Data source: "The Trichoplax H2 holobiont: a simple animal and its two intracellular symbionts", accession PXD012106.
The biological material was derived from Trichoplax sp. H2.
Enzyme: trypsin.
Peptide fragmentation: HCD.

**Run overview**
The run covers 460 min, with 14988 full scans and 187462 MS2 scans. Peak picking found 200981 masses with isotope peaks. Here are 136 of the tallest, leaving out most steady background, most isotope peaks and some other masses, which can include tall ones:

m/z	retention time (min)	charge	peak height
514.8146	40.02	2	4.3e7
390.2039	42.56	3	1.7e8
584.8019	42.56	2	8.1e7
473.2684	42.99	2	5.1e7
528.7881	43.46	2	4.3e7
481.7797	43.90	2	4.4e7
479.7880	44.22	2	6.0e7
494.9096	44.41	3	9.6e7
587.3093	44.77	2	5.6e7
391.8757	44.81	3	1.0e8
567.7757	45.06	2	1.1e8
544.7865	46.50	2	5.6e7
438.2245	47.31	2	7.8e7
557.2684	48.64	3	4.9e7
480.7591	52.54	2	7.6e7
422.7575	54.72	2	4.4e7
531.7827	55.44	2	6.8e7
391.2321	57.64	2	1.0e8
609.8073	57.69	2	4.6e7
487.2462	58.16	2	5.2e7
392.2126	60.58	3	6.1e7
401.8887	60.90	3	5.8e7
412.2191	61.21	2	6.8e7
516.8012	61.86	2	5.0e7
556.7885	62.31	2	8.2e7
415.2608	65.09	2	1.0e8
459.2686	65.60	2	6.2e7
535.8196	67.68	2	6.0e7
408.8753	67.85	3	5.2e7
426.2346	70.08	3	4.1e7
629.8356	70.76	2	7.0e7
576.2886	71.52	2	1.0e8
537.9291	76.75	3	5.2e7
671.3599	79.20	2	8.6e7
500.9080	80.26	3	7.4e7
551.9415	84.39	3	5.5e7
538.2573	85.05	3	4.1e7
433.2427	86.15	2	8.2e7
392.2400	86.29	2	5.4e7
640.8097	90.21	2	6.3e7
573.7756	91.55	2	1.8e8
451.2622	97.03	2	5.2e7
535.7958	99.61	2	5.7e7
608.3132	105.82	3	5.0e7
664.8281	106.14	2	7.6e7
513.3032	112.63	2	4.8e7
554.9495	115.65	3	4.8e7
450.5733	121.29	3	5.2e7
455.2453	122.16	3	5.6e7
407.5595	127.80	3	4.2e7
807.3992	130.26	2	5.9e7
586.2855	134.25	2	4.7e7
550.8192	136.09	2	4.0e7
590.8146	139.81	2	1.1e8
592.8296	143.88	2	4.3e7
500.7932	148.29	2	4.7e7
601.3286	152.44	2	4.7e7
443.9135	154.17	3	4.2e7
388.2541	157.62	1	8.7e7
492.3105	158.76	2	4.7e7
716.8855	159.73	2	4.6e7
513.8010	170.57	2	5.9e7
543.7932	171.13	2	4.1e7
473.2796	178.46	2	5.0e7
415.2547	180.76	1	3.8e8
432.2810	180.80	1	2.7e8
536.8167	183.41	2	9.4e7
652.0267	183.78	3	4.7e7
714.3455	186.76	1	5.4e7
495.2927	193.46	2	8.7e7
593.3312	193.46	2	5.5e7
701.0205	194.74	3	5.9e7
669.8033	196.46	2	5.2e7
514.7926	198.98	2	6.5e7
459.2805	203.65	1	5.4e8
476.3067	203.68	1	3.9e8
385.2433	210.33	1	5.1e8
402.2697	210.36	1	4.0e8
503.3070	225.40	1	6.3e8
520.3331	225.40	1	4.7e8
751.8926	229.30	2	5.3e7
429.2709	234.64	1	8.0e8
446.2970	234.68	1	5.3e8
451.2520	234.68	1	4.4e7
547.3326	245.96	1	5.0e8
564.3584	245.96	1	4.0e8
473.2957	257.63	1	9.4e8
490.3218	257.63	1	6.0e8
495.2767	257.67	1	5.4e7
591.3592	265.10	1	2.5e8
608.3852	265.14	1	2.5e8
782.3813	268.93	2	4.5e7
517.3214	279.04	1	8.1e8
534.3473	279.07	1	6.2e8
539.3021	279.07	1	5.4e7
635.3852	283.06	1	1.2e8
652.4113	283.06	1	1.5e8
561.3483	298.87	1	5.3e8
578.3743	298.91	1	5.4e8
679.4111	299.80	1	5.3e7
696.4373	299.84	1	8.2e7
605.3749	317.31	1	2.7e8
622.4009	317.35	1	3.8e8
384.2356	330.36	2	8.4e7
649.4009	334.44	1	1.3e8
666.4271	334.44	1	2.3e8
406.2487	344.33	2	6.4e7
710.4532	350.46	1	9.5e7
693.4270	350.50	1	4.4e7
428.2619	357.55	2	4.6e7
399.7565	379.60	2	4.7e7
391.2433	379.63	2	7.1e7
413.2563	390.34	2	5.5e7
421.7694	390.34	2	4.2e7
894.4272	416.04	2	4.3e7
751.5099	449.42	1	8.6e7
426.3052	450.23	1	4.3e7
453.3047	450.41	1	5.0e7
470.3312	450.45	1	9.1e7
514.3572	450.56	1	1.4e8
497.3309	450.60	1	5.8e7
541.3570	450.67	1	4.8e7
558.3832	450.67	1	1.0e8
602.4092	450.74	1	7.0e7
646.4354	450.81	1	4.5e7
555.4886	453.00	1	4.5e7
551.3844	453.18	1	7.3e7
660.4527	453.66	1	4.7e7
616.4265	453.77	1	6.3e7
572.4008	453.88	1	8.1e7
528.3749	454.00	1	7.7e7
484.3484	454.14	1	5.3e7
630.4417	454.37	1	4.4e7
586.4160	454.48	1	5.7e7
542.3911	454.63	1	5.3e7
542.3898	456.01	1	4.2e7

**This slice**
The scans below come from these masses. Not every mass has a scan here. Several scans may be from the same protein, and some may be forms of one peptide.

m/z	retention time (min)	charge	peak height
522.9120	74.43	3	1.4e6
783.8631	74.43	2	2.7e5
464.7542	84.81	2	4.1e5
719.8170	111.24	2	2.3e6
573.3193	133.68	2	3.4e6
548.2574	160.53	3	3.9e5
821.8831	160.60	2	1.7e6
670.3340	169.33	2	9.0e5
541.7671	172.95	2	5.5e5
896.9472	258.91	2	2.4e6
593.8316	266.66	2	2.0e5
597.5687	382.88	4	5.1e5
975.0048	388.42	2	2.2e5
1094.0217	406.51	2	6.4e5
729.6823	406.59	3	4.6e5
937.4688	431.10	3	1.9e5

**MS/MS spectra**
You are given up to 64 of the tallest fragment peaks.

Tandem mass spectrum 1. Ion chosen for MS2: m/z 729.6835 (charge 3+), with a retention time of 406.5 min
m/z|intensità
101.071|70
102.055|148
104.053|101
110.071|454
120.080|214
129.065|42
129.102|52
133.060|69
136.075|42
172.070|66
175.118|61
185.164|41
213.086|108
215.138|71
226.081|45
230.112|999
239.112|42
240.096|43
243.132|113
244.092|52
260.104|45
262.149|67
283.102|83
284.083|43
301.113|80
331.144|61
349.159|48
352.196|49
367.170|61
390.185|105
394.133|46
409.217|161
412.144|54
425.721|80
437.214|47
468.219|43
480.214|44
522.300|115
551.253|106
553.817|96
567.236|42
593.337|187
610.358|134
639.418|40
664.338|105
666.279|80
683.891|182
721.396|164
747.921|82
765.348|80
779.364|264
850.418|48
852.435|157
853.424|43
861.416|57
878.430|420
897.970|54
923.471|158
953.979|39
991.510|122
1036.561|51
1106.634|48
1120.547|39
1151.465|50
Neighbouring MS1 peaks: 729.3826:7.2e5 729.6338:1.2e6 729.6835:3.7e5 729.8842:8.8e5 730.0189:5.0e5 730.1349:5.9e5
Sequence: FSTGDQIDDTALAMQALFSR
How sure: 90%
Source protein: Eukaryotic translation initiation factor 3 subunit F (TRIADDRAFT_51319, B3RIH4, Trichoplax adhaerens)
Annotation: imm(F) (120.080) | y5+ (593.337) | y6+ (721.396) | y3+ (409.217) | y8+ (923.471) | y7+ (852.435) | y4+ (522.300) | imm(M) (104.053) | int. GDQ (301.113) | imm(Q) (101.071) | y2+ (262.149) | y1+ (175.118) | int. AMQ (331.144) | y9+ (1036.561) | y6-H2O++ (352.196)

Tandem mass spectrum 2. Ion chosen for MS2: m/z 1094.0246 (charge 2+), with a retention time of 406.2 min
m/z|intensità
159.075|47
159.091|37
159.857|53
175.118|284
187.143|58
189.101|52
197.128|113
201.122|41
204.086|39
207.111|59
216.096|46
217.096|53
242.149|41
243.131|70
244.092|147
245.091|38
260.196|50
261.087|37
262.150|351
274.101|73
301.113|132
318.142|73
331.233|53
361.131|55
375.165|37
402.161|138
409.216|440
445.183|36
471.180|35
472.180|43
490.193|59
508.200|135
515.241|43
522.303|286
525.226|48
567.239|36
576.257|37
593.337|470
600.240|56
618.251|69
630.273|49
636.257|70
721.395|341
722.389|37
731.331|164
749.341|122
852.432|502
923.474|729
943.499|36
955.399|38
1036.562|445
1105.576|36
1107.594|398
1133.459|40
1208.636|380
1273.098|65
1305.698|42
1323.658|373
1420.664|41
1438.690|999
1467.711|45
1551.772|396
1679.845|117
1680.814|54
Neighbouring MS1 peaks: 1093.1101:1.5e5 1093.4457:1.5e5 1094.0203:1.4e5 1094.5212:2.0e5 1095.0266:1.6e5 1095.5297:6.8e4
The same neutral mass as scan 1, in a different charge state and at about the same time. Shared peaks include that scan's y2+, y3+, y4+, y5+, y6+, y7+, y8+ and y9+.
Sequence: FSTGDQIDDTALAMQALFSR
How sure: 99%
Source protein: Eukaryotic translation initiation factor 3 subunit F (TRIADDRAFT_51319, B3RIH4, Trichoplax adhaerens)
Annotation: y13+ (1438.690) | y8+ (923.474) | y7+ (852.432) | y5+ (593.337) | y9+ (1036.562) | y3+ (409.216) | y10+ (1107.594) | y14+ (1551.772) | y11+ (1208.636) | y12+ (1323.658) | y2+ (262.150) | y6+ (721.395) | y4+ (522.303) | y1+ (175.118) | b7-H2O+ (731.331) | int. DQ (244.092) | int. TGDQ (402.161) | b5+ (508.200) | int. GDQ (301.113) | b7+ (749.341) | y15+ (1679.845) | int. TGD (274.101) | b3-H2O+ (318.142) | b6+ (636.257) | b6-H2O+ (618.251) | b5-H2O+ (490.193) | a2+ (207.111) | int. STGD (361.131) | b2-H2O+ (217.096) | int. TG (159.075) | int. DQ-CO (216.096) | int. QI (242.149) | y13-H2O+ (1420.664) | b11-H2O+ (1133.459) | b4-H2O+ (375.165)

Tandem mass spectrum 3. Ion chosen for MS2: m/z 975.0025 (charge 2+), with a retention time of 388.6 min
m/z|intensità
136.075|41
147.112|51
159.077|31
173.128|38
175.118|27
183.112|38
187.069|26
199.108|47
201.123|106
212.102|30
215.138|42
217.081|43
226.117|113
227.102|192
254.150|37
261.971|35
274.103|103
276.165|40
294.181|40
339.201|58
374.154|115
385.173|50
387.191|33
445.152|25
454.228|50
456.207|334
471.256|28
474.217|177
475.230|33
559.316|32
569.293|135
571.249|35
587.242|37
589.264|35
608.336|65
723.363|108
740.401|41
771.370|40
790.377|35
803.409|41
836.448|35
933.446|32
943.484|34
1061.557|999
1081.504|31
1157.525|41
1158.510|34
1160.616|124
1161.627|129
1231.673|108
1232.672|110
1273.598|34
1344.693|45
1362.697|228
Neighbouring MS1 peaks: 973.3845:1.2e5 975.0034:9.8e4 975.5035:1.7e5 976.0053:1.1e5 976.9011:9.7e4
Sequence: SLSDAIMAVPQIDQSVFK
How sure: 99%
Source protein: Eukaryotic translation initiation factor 3 subunit F (TRIADDRAFT_51319, B3RIH4, Trichoplax adhaerens)
Annotation: y9+ (1061.557) | b5-H2O+ (456.207) | y12+ (1362.697) | b5+ (474.217) | b6-H2O+ (569.293) | y10+ 13C (1161.627) | y10+ (1160.616) | int. PQ (226.117) | y11+ 13C (1232.672) | y6+ (723.363) | y11+ (1231.673) | b2+ (201.123) | int. SDA (274.103) | y5+ (608.336) | int. PQI (339.201) | y1+ (147.112) | int. PQID (454.228) | b4-H2O+ (385.173) | y12-H2O+ (1344.693) | y2+ (294.181) | b8-H2O+ (771.370) | a2+ (173.128) | b2-H2O+ (183.112) | y7+ (836.448) | int. DA-CO (159.077) | int. DA (187.069)

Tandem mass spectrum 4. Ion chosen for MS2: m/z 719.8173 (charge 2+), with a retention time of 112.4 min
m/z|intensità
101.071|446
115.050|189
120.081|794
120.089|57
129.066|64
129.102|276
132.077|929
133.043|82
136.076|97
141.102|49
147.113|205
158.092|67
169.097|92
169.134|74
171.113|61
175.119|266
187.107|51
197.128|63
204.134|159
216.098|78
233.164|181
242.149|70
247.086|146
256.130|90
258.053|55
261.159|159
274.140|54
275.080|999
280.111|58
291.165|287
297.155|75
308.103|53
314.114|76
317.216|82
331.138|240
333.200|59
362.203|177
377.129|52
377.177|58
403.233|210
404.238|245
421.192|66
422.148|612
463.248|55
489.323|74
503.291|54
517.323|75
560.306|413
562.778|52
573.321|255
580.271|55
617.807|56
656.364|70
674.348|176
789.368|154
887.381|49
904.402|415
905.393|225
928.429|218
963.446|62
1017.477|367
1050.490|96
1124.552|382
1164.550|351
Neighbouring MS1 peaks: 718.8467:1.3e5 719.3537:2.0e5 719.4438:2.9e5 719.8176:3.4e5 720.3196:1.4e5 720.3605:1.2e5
Sequence: NC[Carbamidomethyl]FIDDNPTASGK
How sure: 99%
Source protein: Eukaryotic translation initiation factor 3 subunit F (TRIADDRAFT_51319, B3RIH4, Trichoplax adhaerens)
Annotation: b2+ (275.080) | imm(F) (120.081) | b3+ (422.148) | y9+ (904.402) | y6+ (560.306) | y10+ (1017.477) | y11+ (1164.550) | y3+ (291.165) | y1-H2O+ (129.102) | y1+ (147.113) | int. FI-CO (233.164) | y4+ (362.203) | y7+ (674.348) | int. FI (261.159) | y2+ (204.134) | y8+ (789.368) | a2+ (247.086) | imm(C(cam)) (133.043) | int. ASG (216.098) | int. C[Carbamidomethyl]FI (421.192) | int. C[Carbamidomethyl]F-CO (280.111) | b2-NH3+ (258.053) | y5+ (463.248) | y3-NH3+ (274.140) | int. C[Carbamidomethyl]F (308.103) | y2-NH3+ (187.107) | y9-NH3+ (887.381)

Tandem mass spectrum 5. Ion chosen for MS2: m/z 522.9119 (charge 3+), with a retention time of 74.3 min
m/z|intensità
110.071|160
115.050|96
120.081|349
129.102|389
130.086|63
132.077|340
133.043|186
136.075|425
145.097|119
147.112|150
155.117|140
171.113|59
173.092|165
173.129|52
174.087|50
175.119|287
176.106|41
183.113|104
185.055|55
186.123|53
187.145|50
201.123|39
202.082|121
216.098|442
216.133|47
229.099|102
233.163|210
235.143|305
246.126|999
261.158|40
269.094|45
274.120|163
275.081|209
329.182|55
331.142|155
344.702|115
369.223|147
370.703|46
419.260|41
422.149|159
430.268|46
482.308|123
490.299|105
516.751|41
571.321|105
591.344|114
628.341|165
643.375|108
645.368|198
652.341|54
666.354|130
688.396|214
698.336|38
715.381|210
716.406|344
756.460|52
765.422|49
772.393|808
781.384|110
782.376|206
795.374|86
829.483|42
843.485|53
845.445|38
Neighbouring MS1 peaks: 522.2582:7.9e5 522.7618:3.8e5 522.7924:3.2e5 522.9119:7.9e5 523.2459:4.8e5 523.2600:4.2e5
Compared with scan 4, the neutral mass is about 128.09 Da heavier. Recurring here: that scan's b2+, b3+ and y1+. Moved by the same mass: that scan's y3+ to 419.260 (y4+ here), y4+ to 490.299 (y5+ here), y5+ to 591.344 (y6+ here), y6+ to 688.396 (y7+ here).
Sequence: NC[Carbamidomethyl]FIDDNPTASGKK
How sure: 99%
Source protein: Eukaryotic translation initiation factor 3 subunit F (TRIADDRAFT_51319, B3RIH4, Trichoplax adhaerens)
Annotation: y1-H2O+ (129.102) | imm(F) (120.081) | y7+ (688.396) | b2+ (275.081) | imm(C(cam)) (133.043) | b3+ (422.149) | y1+ (147.112) | y7++ (344.702) | y6+ (591.344) | y5+ (490.299) | y1-NH3+ (130.086) | y4+ (419.260) | y10++ (516.751)
Probable co-eluting peptide: C[Carbamidomethyl]LGSGPGLER/2 at m/z 523.26, with y1+ (175.119) | b2+ (274.120) | b3+ (331.142) | y5+ (571.321) | y6+ (628.341) | y8+ (772.393)

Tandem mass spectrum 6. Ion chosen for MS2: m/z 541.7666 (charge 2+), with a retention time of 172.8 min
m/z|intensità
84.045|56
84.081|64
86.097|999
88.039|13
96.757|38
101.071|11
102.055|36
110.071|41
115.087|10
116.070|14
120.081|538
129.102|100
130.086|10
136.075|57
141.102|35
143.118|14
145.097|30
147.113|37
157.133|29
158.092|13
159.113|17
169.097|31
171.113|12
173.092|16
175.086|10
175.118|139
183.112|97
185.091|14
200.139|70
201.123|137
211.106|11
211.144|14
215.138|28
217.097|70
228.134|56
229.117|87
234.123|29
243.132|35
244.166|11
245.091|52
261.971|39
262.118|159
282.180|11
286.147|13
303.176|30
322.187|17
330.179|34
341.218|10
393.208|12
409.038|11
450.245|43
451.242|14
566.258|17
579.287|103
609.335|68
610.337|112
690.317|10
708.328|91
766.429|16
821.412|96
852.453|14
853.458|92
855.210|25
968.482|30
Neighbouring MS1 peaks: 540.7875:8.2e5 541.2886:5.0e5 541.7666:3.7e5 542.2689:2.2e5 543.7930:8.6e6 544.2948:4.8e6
Sequence: FNLEEFQR
How sure: 99%
Source protein: Eukaryotic translation initiation factor 3 subunit F (TRIADDRAFT_51319, B3RIH4, Trichoplax adhaerens)
Annotation: imm(L/I) (86.097) | imm(F) (120.081) | b2+ (262.118) | y1+ (175.118) | y4+ (579.287) | y6+ (821.412) | y5+ (708.328) | int. NL-CO (200.139) | int. NL (228.134) | imm(E-H2O) (84.045) | b2-NH3+ (245.091) | y3+ (450.245) | imm(E) (102.055) | int. LE (243.132) | y2+ (303.176) | a2+ (234.123) | int. LE-CO (215.138) | y2-NH3+ (286.147) | y1-NH3+ (158.092) | imm(Q) (101.071) | y5-H2O+ (690.317)

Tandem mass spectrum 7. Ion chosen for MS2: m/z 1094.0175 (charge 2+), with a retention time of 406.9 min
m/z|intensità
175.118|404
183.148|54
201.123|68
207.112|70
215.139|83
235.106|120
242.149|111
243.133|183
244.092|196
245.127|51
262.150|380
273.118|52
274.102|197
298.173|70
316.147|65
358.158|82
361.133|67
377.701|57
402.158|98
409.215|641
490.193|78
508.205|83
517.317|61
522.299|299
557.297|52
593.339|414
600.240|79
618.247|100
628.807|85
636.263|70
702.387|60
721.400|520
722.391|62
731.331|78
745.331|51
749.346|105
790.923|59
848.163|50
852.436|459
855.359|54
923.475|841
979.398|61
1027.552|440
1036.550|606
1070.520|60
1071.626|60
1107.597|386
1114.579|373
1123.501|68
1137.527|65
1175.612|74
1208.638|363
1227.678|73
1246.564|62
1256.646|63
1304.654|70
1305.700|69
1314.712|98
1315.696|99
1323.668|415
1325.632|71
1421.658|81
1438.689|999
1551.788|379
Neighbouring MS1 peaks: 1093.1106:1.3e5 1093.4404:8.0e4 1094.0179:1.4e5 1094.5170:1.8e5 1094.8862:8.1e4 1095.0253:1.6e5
Same neutral mass as scan 1, in a different charge state and at about the same time. Shared peaks include scan 1's y2+, y3+, y4+, y5+, y6+, y7+, y8+ and y9+.
Sequence: FSTGDQIDDTALAMQALFSR
How sure: 90%
Source protein: Eukaryotic translation initiation factor 3 subunit F (TRIADDRAFT_51319, B3RIH4, Trichoplax adhaerens)
Annotation: y13+ (1438.689) | y8+ (923.475) | y3+ (409.215) | y9+ (1036.550) | y6+ (721.400) | y7+ (852.436) | y12+ (1323.668) | y5+ (593.339) | y1+ (175.118) | y10+ (1107.597) | y2+ (262.150) | y14+ (1551.788) | y11+ (1208.638) | y4+ (522.299) | int. TGD (274.102) | int. DQ (244.092) | b2+ (235.106) | int. QI (242.149) | b7+ (749.346) | b6-H2O+ (618.247) | int. TGDQ (402.158) | b5+ (508.205) | y13-NH3+ (1421.658) | b7-H2O+ (731.331) | b5-H2O+ (490.193) | a2+ (207.112) | b6+ (636.263) | int. STGD (361.133) | b12-H2O+ (1246.564) | b9+ (979.398) | y2-NH3+ (245.127)
Probable co-eluting peptide: SPLVDNFDLSSVSSVFSGGASLSPEVGQLAASR/3 at m/z 1094.22, with b3+ (298.173) | y7+ (702.387) | y10+ (1027.552) | y11+ (1114.579)

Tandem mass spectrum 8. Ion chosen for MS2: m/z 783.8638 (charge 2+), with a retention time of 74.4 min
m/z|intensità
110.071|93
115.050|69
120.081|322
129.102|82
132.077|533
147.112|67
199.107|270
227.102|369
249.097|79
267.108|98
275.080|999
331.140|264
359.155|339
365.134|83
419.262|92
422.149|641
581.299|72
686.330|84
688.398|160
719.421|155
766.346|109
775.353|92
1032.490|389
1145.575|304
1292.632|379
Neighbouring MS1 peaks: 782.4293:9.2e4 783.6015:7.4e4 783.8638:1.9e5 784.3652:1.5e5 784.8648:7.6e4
The same neutral mass as scan 5, in a different charge state and at about the same time. Recurring here: scan 5's b2+, b3+, y1+, y4+ and y7+.
Sequence: NC[Carbamidomethyl]FIDDNPTASGKK
How sure: 90%
Source protein: Eukaryotic translation initiation factor 3 subunit F (TRIADDRAFT_51319, B3RIH4, Trichoplax adhaerens)
Annotation: b2+ (275.080) | b3+ (422.149) | y10+ (1032.490) | y12+ (1292.632) | imm(F) (120.081) | y11+ (1145.575) | int. PT (199.107) | y7+ (688.398) | y4+ (419.262) | prec-NH3++ (775.353) | y1-H2O+ (129.102) | y1+ (147.112)

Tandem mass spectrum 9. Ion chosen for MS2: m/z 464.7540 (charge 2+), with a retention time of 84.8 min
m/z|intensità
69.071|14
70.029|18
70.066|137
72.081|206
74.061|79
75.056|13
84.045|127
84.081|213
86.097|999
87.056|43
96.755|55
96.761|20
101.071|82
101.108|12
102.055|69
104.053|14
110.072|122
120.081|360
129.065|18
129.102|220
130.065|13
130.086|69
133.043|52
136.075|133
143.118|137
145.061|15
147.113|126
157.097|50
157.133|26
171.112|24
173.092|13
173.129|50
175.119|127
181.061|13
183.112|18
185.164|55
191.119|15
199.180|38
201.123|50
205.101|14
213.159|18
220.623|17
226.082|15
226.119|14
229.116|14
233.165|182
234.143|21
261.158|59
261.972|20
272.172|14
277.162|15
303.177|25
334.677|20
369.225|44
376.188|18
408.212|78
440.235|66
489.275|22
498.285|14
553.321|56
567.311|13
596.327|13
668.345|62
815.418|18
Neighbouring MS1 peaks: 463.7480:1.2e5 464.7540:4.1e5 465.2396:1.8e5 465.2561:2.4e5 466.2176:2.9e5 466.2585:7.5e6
Sequence: LFDLHQR
How sure: 99%
Source protein: Eukaryotic translation initiation factor 3 subunit F (TRIADDRAFT_51319, B3RIH4, Trichoplax adhaerens)
Annotation: imm(L/I) (86.097) | imm(F) (120.081) | a2+ (233.165) | y1+ (175.119) | imm(Q-NH3) (84.045) | imm(H) (110.072) | imm(Q) (101.071) | y6++ (408.212) | y3+ (440.235) | y5+ (668.345) | b2+ (261.158) | y4+ (553.321) | int. DL-CO (201.123) | y2+ (303.177) | b4+ (489.275) | y5++ (334.677) | b3+ (376.188) | y6+ (815.418) | y4++ (277.162) | int. DL (229.116)

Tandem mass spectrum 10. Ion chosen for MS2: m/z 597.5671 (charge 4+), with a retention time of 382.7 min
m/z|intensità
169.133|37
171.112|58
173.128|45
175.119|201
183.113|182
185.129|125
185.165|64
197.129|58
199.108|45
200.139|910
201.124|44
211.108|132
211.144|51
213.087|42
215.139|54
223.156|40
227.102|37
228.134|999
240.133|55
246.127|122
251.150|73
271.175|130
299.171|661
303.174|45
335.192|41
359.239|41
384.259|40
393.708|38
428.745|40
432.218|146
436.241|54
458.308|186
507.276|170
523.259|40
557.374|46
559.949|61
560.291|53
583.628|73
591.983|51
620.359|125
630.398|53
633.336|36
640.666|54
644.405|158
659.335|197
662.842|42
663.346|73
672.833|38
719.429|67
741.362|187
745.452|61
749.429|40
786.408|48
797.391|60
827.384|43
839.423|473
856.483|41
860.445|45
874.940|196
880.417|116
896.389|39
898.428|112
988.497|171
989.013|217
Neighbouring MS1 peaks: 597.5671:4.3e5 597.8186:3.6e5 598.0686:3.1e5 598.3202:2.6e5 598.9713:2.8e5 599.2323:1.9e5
Sequence: NLAIGGIAPVHNDMQHVIATSTK
How sure: 99%
Source protein: Eukaryotic translation initiation factor 3 subunit F (TRIADDRAFT_51319, B3RIH4, Trichoplax adhaerens)
Annotation: b2+ (228.134) | a2+ (200.139) | b3+ (299.171) | y15++ (839.423) | y19+++ (659.335) | y16++ (874.940) | y13++ (741.362) | y19++ (988.497) | y5+ (507.276) | b2-NH3+ (211.108) | a3+ (271.175) | int. LA (185.129) | y6+ (620.359) | y16+++ (583.628) | y7+ (719.429) | y15+++ (559.949) | int. PV (197.129) | int. IG (171.112) | y4+ (436.241) | y8+ (856.483) | y3+ (335.192) | y8++ (428.745) | y12++ (672.833) | int. PV-CO (169.133)

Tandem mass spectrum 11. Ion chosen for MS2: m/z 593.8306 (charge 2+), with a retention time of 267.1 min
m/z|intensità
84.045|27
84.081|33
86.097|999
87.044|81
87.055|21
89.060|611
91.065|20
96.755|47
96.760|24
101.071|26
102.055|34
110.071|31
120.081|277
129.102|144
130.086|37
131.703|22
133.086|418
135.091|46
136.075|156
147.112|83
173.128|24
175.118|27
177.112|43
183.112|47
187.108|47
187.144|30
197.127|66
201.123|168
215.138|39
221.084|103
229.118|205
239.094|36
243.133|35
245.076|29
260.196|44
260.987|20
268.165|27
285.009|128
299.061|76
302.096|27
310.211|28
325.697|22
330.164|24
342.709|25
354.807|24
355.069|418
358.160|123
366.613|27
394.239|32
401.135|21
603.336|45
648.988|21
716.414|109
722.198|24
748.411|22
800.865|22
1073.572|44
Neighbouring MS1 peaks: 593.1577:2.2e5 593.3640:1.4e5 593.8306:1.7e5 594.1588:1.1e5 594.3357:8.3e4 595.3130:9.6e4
Sequence: IDELLDEVLK
How sure: 99%
Source protein: Eukaryotic translation initiation factor 3 subunit F (TRIADDRAFT_51319, B3RIH4, Trichoplax adhaerens)
Annotation: imm(L/I) (86.097) | b2+ (229.118) | a2+ (201.123) | y1-H2O+ (129.102) | b3+ (358.160) | y6+ (716.414) | y1+ (147.112) | y5+ (603.336) | y2+ (260.196) | y9+ (1073.572) | y1-NH3+ (130.086) | imm(E) (102.055) | imm(K-NH3) (84.081) | imm(E-H2O) (84.045) | a3+ (330.164)

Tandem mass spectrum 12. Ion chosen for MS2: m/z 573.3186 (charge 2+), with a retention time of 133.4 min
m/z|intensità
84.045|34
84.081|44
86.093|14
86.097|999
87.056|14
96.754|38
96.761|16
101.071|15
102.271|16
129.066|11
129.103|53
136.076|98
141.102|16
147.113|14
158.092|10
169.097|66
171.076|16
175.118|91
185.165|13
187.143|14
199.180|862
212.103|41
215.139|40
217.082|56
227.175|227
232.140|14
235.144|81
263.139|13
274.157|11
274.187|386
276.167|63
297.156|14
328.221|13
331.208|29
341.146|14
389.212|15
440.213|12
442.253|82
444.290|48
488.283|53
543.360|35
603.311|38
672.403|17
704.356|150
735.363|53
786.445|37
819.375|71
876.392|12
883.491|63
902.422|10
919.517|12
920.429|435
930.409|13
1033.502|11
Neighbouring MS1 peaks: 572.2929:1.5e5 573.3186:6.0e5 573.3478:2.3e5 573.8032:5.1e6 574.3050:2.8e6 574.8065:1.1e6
Sequence: VYPNEVIVGR
How sure: 99%
Source protein: Eukaryotic translation initiation factor 3 subunit F (TRIADDRAFT_51319, B3RIH4, Trichoplax adhaerens)
Annotation: imm(L/I) (86.097) | imm(Y) (136.076) | y1+ (175.118) | y8++ (442.253) | a2+ (235.144) | y8+ (883.491) | y4+ (444.290) | y7+ (786.445) | y5+ (543.360) | imm(E-H2O) (84.045) | y3+ (331.208) | y6+ (672.403) | imm(N) (87.056) | y2+ (232.140) | int. PNE (341.146) | b2+ (263.139) | int. PNEV (440.213) | y1-NH3+ (158.092)
Probable co-eluting peptide: LITDTDVDVR/2 at m/z 573.80, with b2+ (227.175) | y2+ (274.187) | b3+ (328.221) | y3+ (389.212) | y4+ (488.283) | y5+ (603.311) | y6+ (704.356) | y8+ (920.429)

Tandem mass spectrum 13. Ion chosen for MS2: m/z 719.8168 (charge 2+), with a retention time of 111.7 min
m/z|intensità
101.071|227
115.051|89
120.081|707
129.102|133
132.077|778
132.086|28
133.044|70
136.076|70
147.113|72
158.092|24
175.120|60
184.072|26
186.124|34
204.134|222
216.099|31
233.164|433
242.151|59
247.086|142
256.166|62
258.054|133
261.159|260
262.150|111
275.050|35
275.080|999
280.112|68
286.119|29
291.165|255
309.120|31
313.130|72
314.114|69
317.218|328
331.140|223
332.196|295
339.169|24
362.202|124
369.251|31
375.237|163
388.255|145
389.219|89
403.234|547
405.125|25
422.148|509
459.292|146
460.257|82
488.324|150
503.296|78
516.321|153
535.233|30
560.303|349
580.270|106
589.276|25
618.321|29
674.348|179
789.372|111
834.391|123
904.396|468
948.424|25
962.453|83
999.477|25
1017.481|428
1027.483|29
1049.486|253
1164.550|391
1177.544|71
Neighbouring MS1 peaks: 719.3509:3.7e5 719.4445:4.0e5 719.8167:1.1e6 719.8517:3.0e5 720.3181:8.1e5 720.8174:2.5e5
The same precursor as scan 4. The peaks in common include that scan's y3+, y4+, y6+, y7+, y8+, y9+, y10+ and y11+.
Sequence: NC[Carbamidomethyl]FIDDNPTASGK
How sure: 99%
Source protein: Eukaryotic translation initiation factor 3 subunit F (TRIADDRAFT_51319, B3RIH4, Trichoplax adhaerens)
Annotation: b2+ (275.080) | imm(F) (120.081) | b3+ (422.148) | y9+ (904.396) | y10+ (1017.481) | y11+ (1164.550) | y6+ (560.303) | y3+ (291.165) | y2+ (204.134) | y7+ (674.348) | a2+ (247.086) | b2-NH3+ (258.054) | y1-H2O+ (129.102) | y4+ (362.202) | y8+ (789.372) | y1+ (147.113) | imm(C(cam)) (133.044) | y2-H2O+ (186.124) | int. ASG (216.099) | b4+ (535.233) | y10-H2O+ (999.477) | b3-NH3+ (405.125)
Probable co-eluting peptide: FLQSQDTDQLSR/2 at m/z 719.35, with y1+ (175.120) | b2+ (261.159) | y2+ (262.150) | y3+ (375.237) | b3+ (389.219) | y4+ (503.296) | y5+ (618.321) | y7+ (834.391) | y8+ (962.453) | y9+ (1049.486) | y10+ (1177.544)

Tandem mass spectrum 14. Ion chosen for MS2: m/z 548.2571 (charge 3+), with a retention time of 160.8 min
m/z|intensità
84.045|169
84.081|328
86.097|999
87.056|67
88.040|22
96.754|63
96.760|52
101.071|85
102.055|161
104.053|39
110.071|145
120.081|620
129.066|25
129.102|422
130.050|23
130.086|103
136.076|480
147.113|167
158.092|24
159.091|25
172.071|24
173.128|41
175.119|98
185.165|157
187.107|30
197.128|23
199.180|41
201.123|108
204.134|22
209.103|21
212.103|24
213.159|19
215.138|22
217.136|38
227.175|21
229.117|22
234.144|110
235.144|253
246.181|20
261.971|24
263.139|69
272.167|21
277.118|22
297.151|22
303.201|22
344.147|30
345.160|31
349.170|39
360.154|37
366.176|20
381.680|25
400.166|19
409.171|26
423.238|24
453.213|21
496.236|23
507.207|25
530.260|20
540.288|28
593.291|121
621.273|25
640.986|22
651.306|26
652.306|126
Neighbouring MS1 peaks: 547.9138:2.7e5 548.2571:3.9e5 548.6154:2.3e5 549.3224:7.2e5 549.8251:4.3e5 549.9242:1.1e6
Sequence: YVEDVTAGNTPFDSK
How sure: 99%
Source protein: Eukaryotic translation initiation factor 3 subunit F (TRIADDRAFT_51319, B3RIH4, Trichoplax adhaerens)
Annotation: imm(F) (120.081) | imm(Y) (136.076) | y1-H2O+ (129.102) | imm(K-NH3) (84.081) | a2+ (235.144) | imm(E-H2O) (84.045) | y1+ (147.113) | imm(E) (102.055) | y5+ (593.291) | y2+ (234.144) | y1-NH3+ (130.086) | b2+ (263.139) | imm(N) (87.056) | y3+ (349.170) | int. PFD (360.154) | int. VED (344.147) | b4+ (507.207) | y4+ (496.236) | y5++ (297.151) | imm(D) (88.040)

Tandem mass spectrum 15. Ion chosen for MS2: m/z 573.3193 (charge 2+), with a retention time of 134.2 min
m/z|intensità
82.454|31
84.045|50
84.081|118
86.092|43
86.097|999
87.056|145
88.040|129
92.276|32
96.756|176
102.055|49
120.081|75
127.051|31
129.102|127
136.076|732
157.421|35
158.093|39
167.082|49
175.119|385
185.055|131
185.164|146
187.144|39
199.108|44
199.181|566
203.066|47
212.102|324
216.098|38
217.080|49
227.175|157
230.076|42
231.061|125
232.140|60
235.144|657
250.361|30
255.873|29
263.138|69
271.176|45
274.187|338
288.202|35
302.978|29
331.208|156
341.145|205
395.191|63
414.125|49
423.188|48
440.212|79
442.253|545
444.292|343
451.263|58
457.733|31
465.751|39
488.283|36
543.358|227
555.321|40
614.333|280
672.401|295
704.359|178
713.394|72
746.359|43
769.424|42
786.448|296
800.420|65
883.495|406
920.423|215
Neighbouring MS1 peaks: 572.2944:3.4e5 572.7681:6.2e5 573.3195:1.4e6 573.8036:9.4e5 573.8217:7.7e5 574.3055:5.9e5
Same precursor as scan 12. The peaks in common include that scan's y2+, y3+, y4+, y5+, y6+, y7+, y8+ and y8++.
Sequence: VYPNEVIVGR
How sure: 99%
Source protein: Eukaryotic translation initiation factor 3 subunit F (TRIADDRAFT_51319, B3RIH4, Trichoplax adhaerens)
Annotation: imm(L/I) (86.097) | imm(Y) (136.076) | a2+ (235.144) | y8++ (442.253) | y8+ (883.495) | y1+ (175.119) | y4+ (444.292) | int. PN (212.102) | y7+ (786.448) | y6+ (672.401) | y5+ (543.358) | int. PNE (341.145) | y3+ (331.208) | imm(N) (87.056) | int. PNEV (440.212) | b2+ (263.138) | y2+ (232.140) | imm(E-H2O) (84.045) | imm(E) (102.055) | y7-NH3+ (769.424) | y1-NH3+ (158.093)

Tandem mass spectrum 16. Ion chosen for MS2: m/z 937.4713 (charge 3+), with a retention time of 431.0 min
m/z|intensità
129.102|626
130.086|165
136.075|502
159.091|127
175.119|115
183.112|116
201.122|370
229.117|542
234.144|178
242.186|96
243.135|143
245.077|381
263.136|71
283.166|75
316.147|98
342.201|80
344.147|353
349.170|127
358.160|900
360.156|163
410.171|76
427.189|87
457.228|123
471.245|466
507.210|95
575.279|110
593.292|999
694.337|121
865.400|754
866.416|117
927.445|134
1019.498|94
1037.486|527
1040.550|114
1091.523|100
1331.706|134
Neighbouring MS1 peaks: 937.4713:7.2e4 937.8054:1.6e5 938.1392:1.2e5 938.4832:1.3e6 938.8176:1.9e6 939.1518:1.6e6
Against scan 14, this peptide measures about 1167.64 Da heavier. Recurring here: scan 14's y2+, y3+ and y5+.
Sequence: IDELLDEVLKYVEDVTAGNTPFDSK
How sure: 90%
Source protein: Eukaryotic translation initiation factor 3 subunit F (TRIADDRAFT_51319, B3RIH4, Trichoplax adhaerens)
Annotation: y5+ (593.292) | b3+ (358.160) | y8+ (865.400) | y1-H2O+ (129.102) | b2+ (229.117) | y10+ (1037.486) | imm(Y) (136.075) | b4+ (471.245) | int. DE (245.077) | a2+ (201.122) | int. DEV (344.147) | y2+ (234.144) | y1-NH3+ (130.086) | int. PFD (360.156) | int. EL (243.135) | b11+ (1331.706) | y3+ (349.170) | int. LDEV (457.228) | y6+ (694.337) | b9+ (1040.550) | y5-H2O+ (575.279) | int. DVT (316.147) | int. LK (242.186) | int. YVED (507.210) | int. LLD (342.201) | int. YV (263.136)

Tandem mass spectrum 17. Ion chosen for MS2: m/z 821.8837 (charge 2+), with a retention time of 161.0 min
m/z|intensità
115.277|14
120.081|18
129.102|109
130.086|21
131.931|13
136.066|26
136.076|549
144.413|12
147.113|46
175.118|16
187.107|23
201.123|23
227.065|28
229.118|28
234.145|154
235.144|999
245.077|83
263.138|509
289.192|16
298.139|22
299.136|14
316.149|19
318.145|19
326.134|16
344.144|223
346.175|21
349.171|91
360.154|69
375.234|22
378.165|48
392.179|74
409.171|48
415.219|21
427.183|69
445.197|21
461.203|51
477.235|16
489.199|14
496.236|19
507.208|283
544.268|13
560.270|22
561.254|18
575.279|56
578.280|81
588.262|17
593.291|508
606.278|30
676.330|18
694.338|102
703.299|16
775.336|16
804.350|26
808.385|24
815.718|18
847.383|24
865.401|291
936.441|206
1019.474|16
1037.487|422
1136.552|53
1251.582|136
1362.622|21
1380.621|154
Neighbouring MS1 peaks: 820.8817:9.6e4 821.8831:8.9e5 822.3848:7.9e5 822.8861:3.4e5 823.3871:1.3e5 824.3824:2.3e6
The same neutral mass as scan 14, at another charge and at about the same time. The peaks in common include that scan's b2+, b4+, y1+, y2+, y3+, y4+ and y5+.
Sequence: YVEDVTAGNTPFDSK
How sure: 99%
Source protein: Eukaryotic translation initiation factor 3 subunit F (TRIADDRAFT_51319, B3RIH4, Trichoplax adhaerens)
Annotation: a2+ (235.144) | imm(Y) (136.076) | b2+ (263.138) | y5+ (593.291) | y10+ (1037.487) | y8+ (865.401) | b4+ (507.208) | int. VED (344.144) | y9+ (936.441) | y13+ (1380.621) | y2+ (234.145) | y12+ (1251.582) | y1-H2O+ (129.102) | y6+ (694.338) | y3+ (349.171) | int. ED (245.077) | a5+ (578.280) | b3+ (392.179) | int. PFD (360.154) | y5-H2O+ (575.279) | y11+ (1136.552) | int. TPFD (461.203) | y1+ (147.113) | b5+ (606.278) | int. VE (229.118) | int. ED-H2O (227.065) | y8-H2O+ (847.383) | y7+ (808.385) | int. VT (201.123) | y11-NH3++ (560.270) | int. DVT-H2O (298.139) | y1-NH3+ (130.086) | y13-H2O+ (1362.622) | int. TPF (346.175) | y4+ (496.236) | int. DVT (316.149) | imm(F) (120.081) | y6-H2O+ (676.330) | b5-H2O+ (588.262) | y10-H2O+ (1019.474) | int. VED-H2O (326.134) | b4-H2O+ (489.199)

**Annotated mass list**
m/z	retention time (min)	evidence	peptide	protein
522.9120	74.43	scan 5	NC[Carbamidomethyl]FIDDNPTASGKK	Eukaryotic translation initiation factor 3 subunit F (B3RIH4)
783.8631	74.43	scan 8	NC[Carbamidomethyl]FIDDNPTASGKK	Eukaryotic translation initiation factor 3 subunit F (B3RIH4)
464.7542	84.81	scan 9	LFDLHQR	Eukaryotic translation initiation factor 3 subunit F (B3RIH4)
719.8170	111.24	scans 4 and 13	NC[Carbamidomethyl]FIDDNPTASGK	Eukaryotic translation initiation factor 3 subunit F (B3RIH4)
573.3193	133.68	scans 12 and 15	VYPNEVIVGR	Eukaryotic translation initiation factor 3 subunit F (B3RIH4)
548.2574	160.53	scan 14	YVEDVTAGNTPFDSK	Eukaryotic translation initiation factor 3 subunit F (B3RIH4)
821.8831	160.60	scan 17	YVEDVTAGNTPFDSK	Eukaryotic translation initiation factor 3 subunit F (B3RIH4)
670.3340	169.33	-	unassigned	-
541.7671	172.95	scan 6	FNLEEFQR	Eukaryotic translation initiation factor 3 subunit F (B3RIH4)
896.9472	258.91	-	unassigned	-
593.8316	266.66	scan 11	IDELLDEVLK	Eukaryotic translation initiation factor 3 subunit F (B3RIH4)
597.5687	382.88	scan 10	NLAIGGIAPVHNDMQHVIATSTK	Eukaryotic translation initiation factor 3 subunit F (B3RIH4)
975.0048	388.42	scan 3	SLSDAIMAVPQIDQSVFK	Eukaryotic translation initiation factor 3 subunit F (B3RIH4)
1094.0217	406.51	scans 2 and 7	FSTGDQIDDTALAMQALFSR	Eukaryotic translation initiation factor 3 subunit F (B3RIH4)
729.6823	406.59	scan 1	FSTGDQIDDTALAMQALFSR	Eukaryotic translation initiation factor 3 subunit F (B3RIH4)
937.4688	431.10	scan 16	IDELLDEVLKYVEDVTAGNTPFDSK	Eukaryotic translation initiation factor 3 subunit F (B3RIH4)

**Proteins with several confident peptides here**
- Scans 1, 2, 3, 4, 5, 6, 7, 8, 9, 10, 11, 12, 13, 14, 15, 16 and 17: 11 peptides of Eukaryotic translation initiation factor 3 subunit F (TRIADDRAFT_51319, B3RIH4, Trichoplax adhaerens). These scans cover residues 52-65, 67-111, 179-226 and 230-247 of its 281 residues.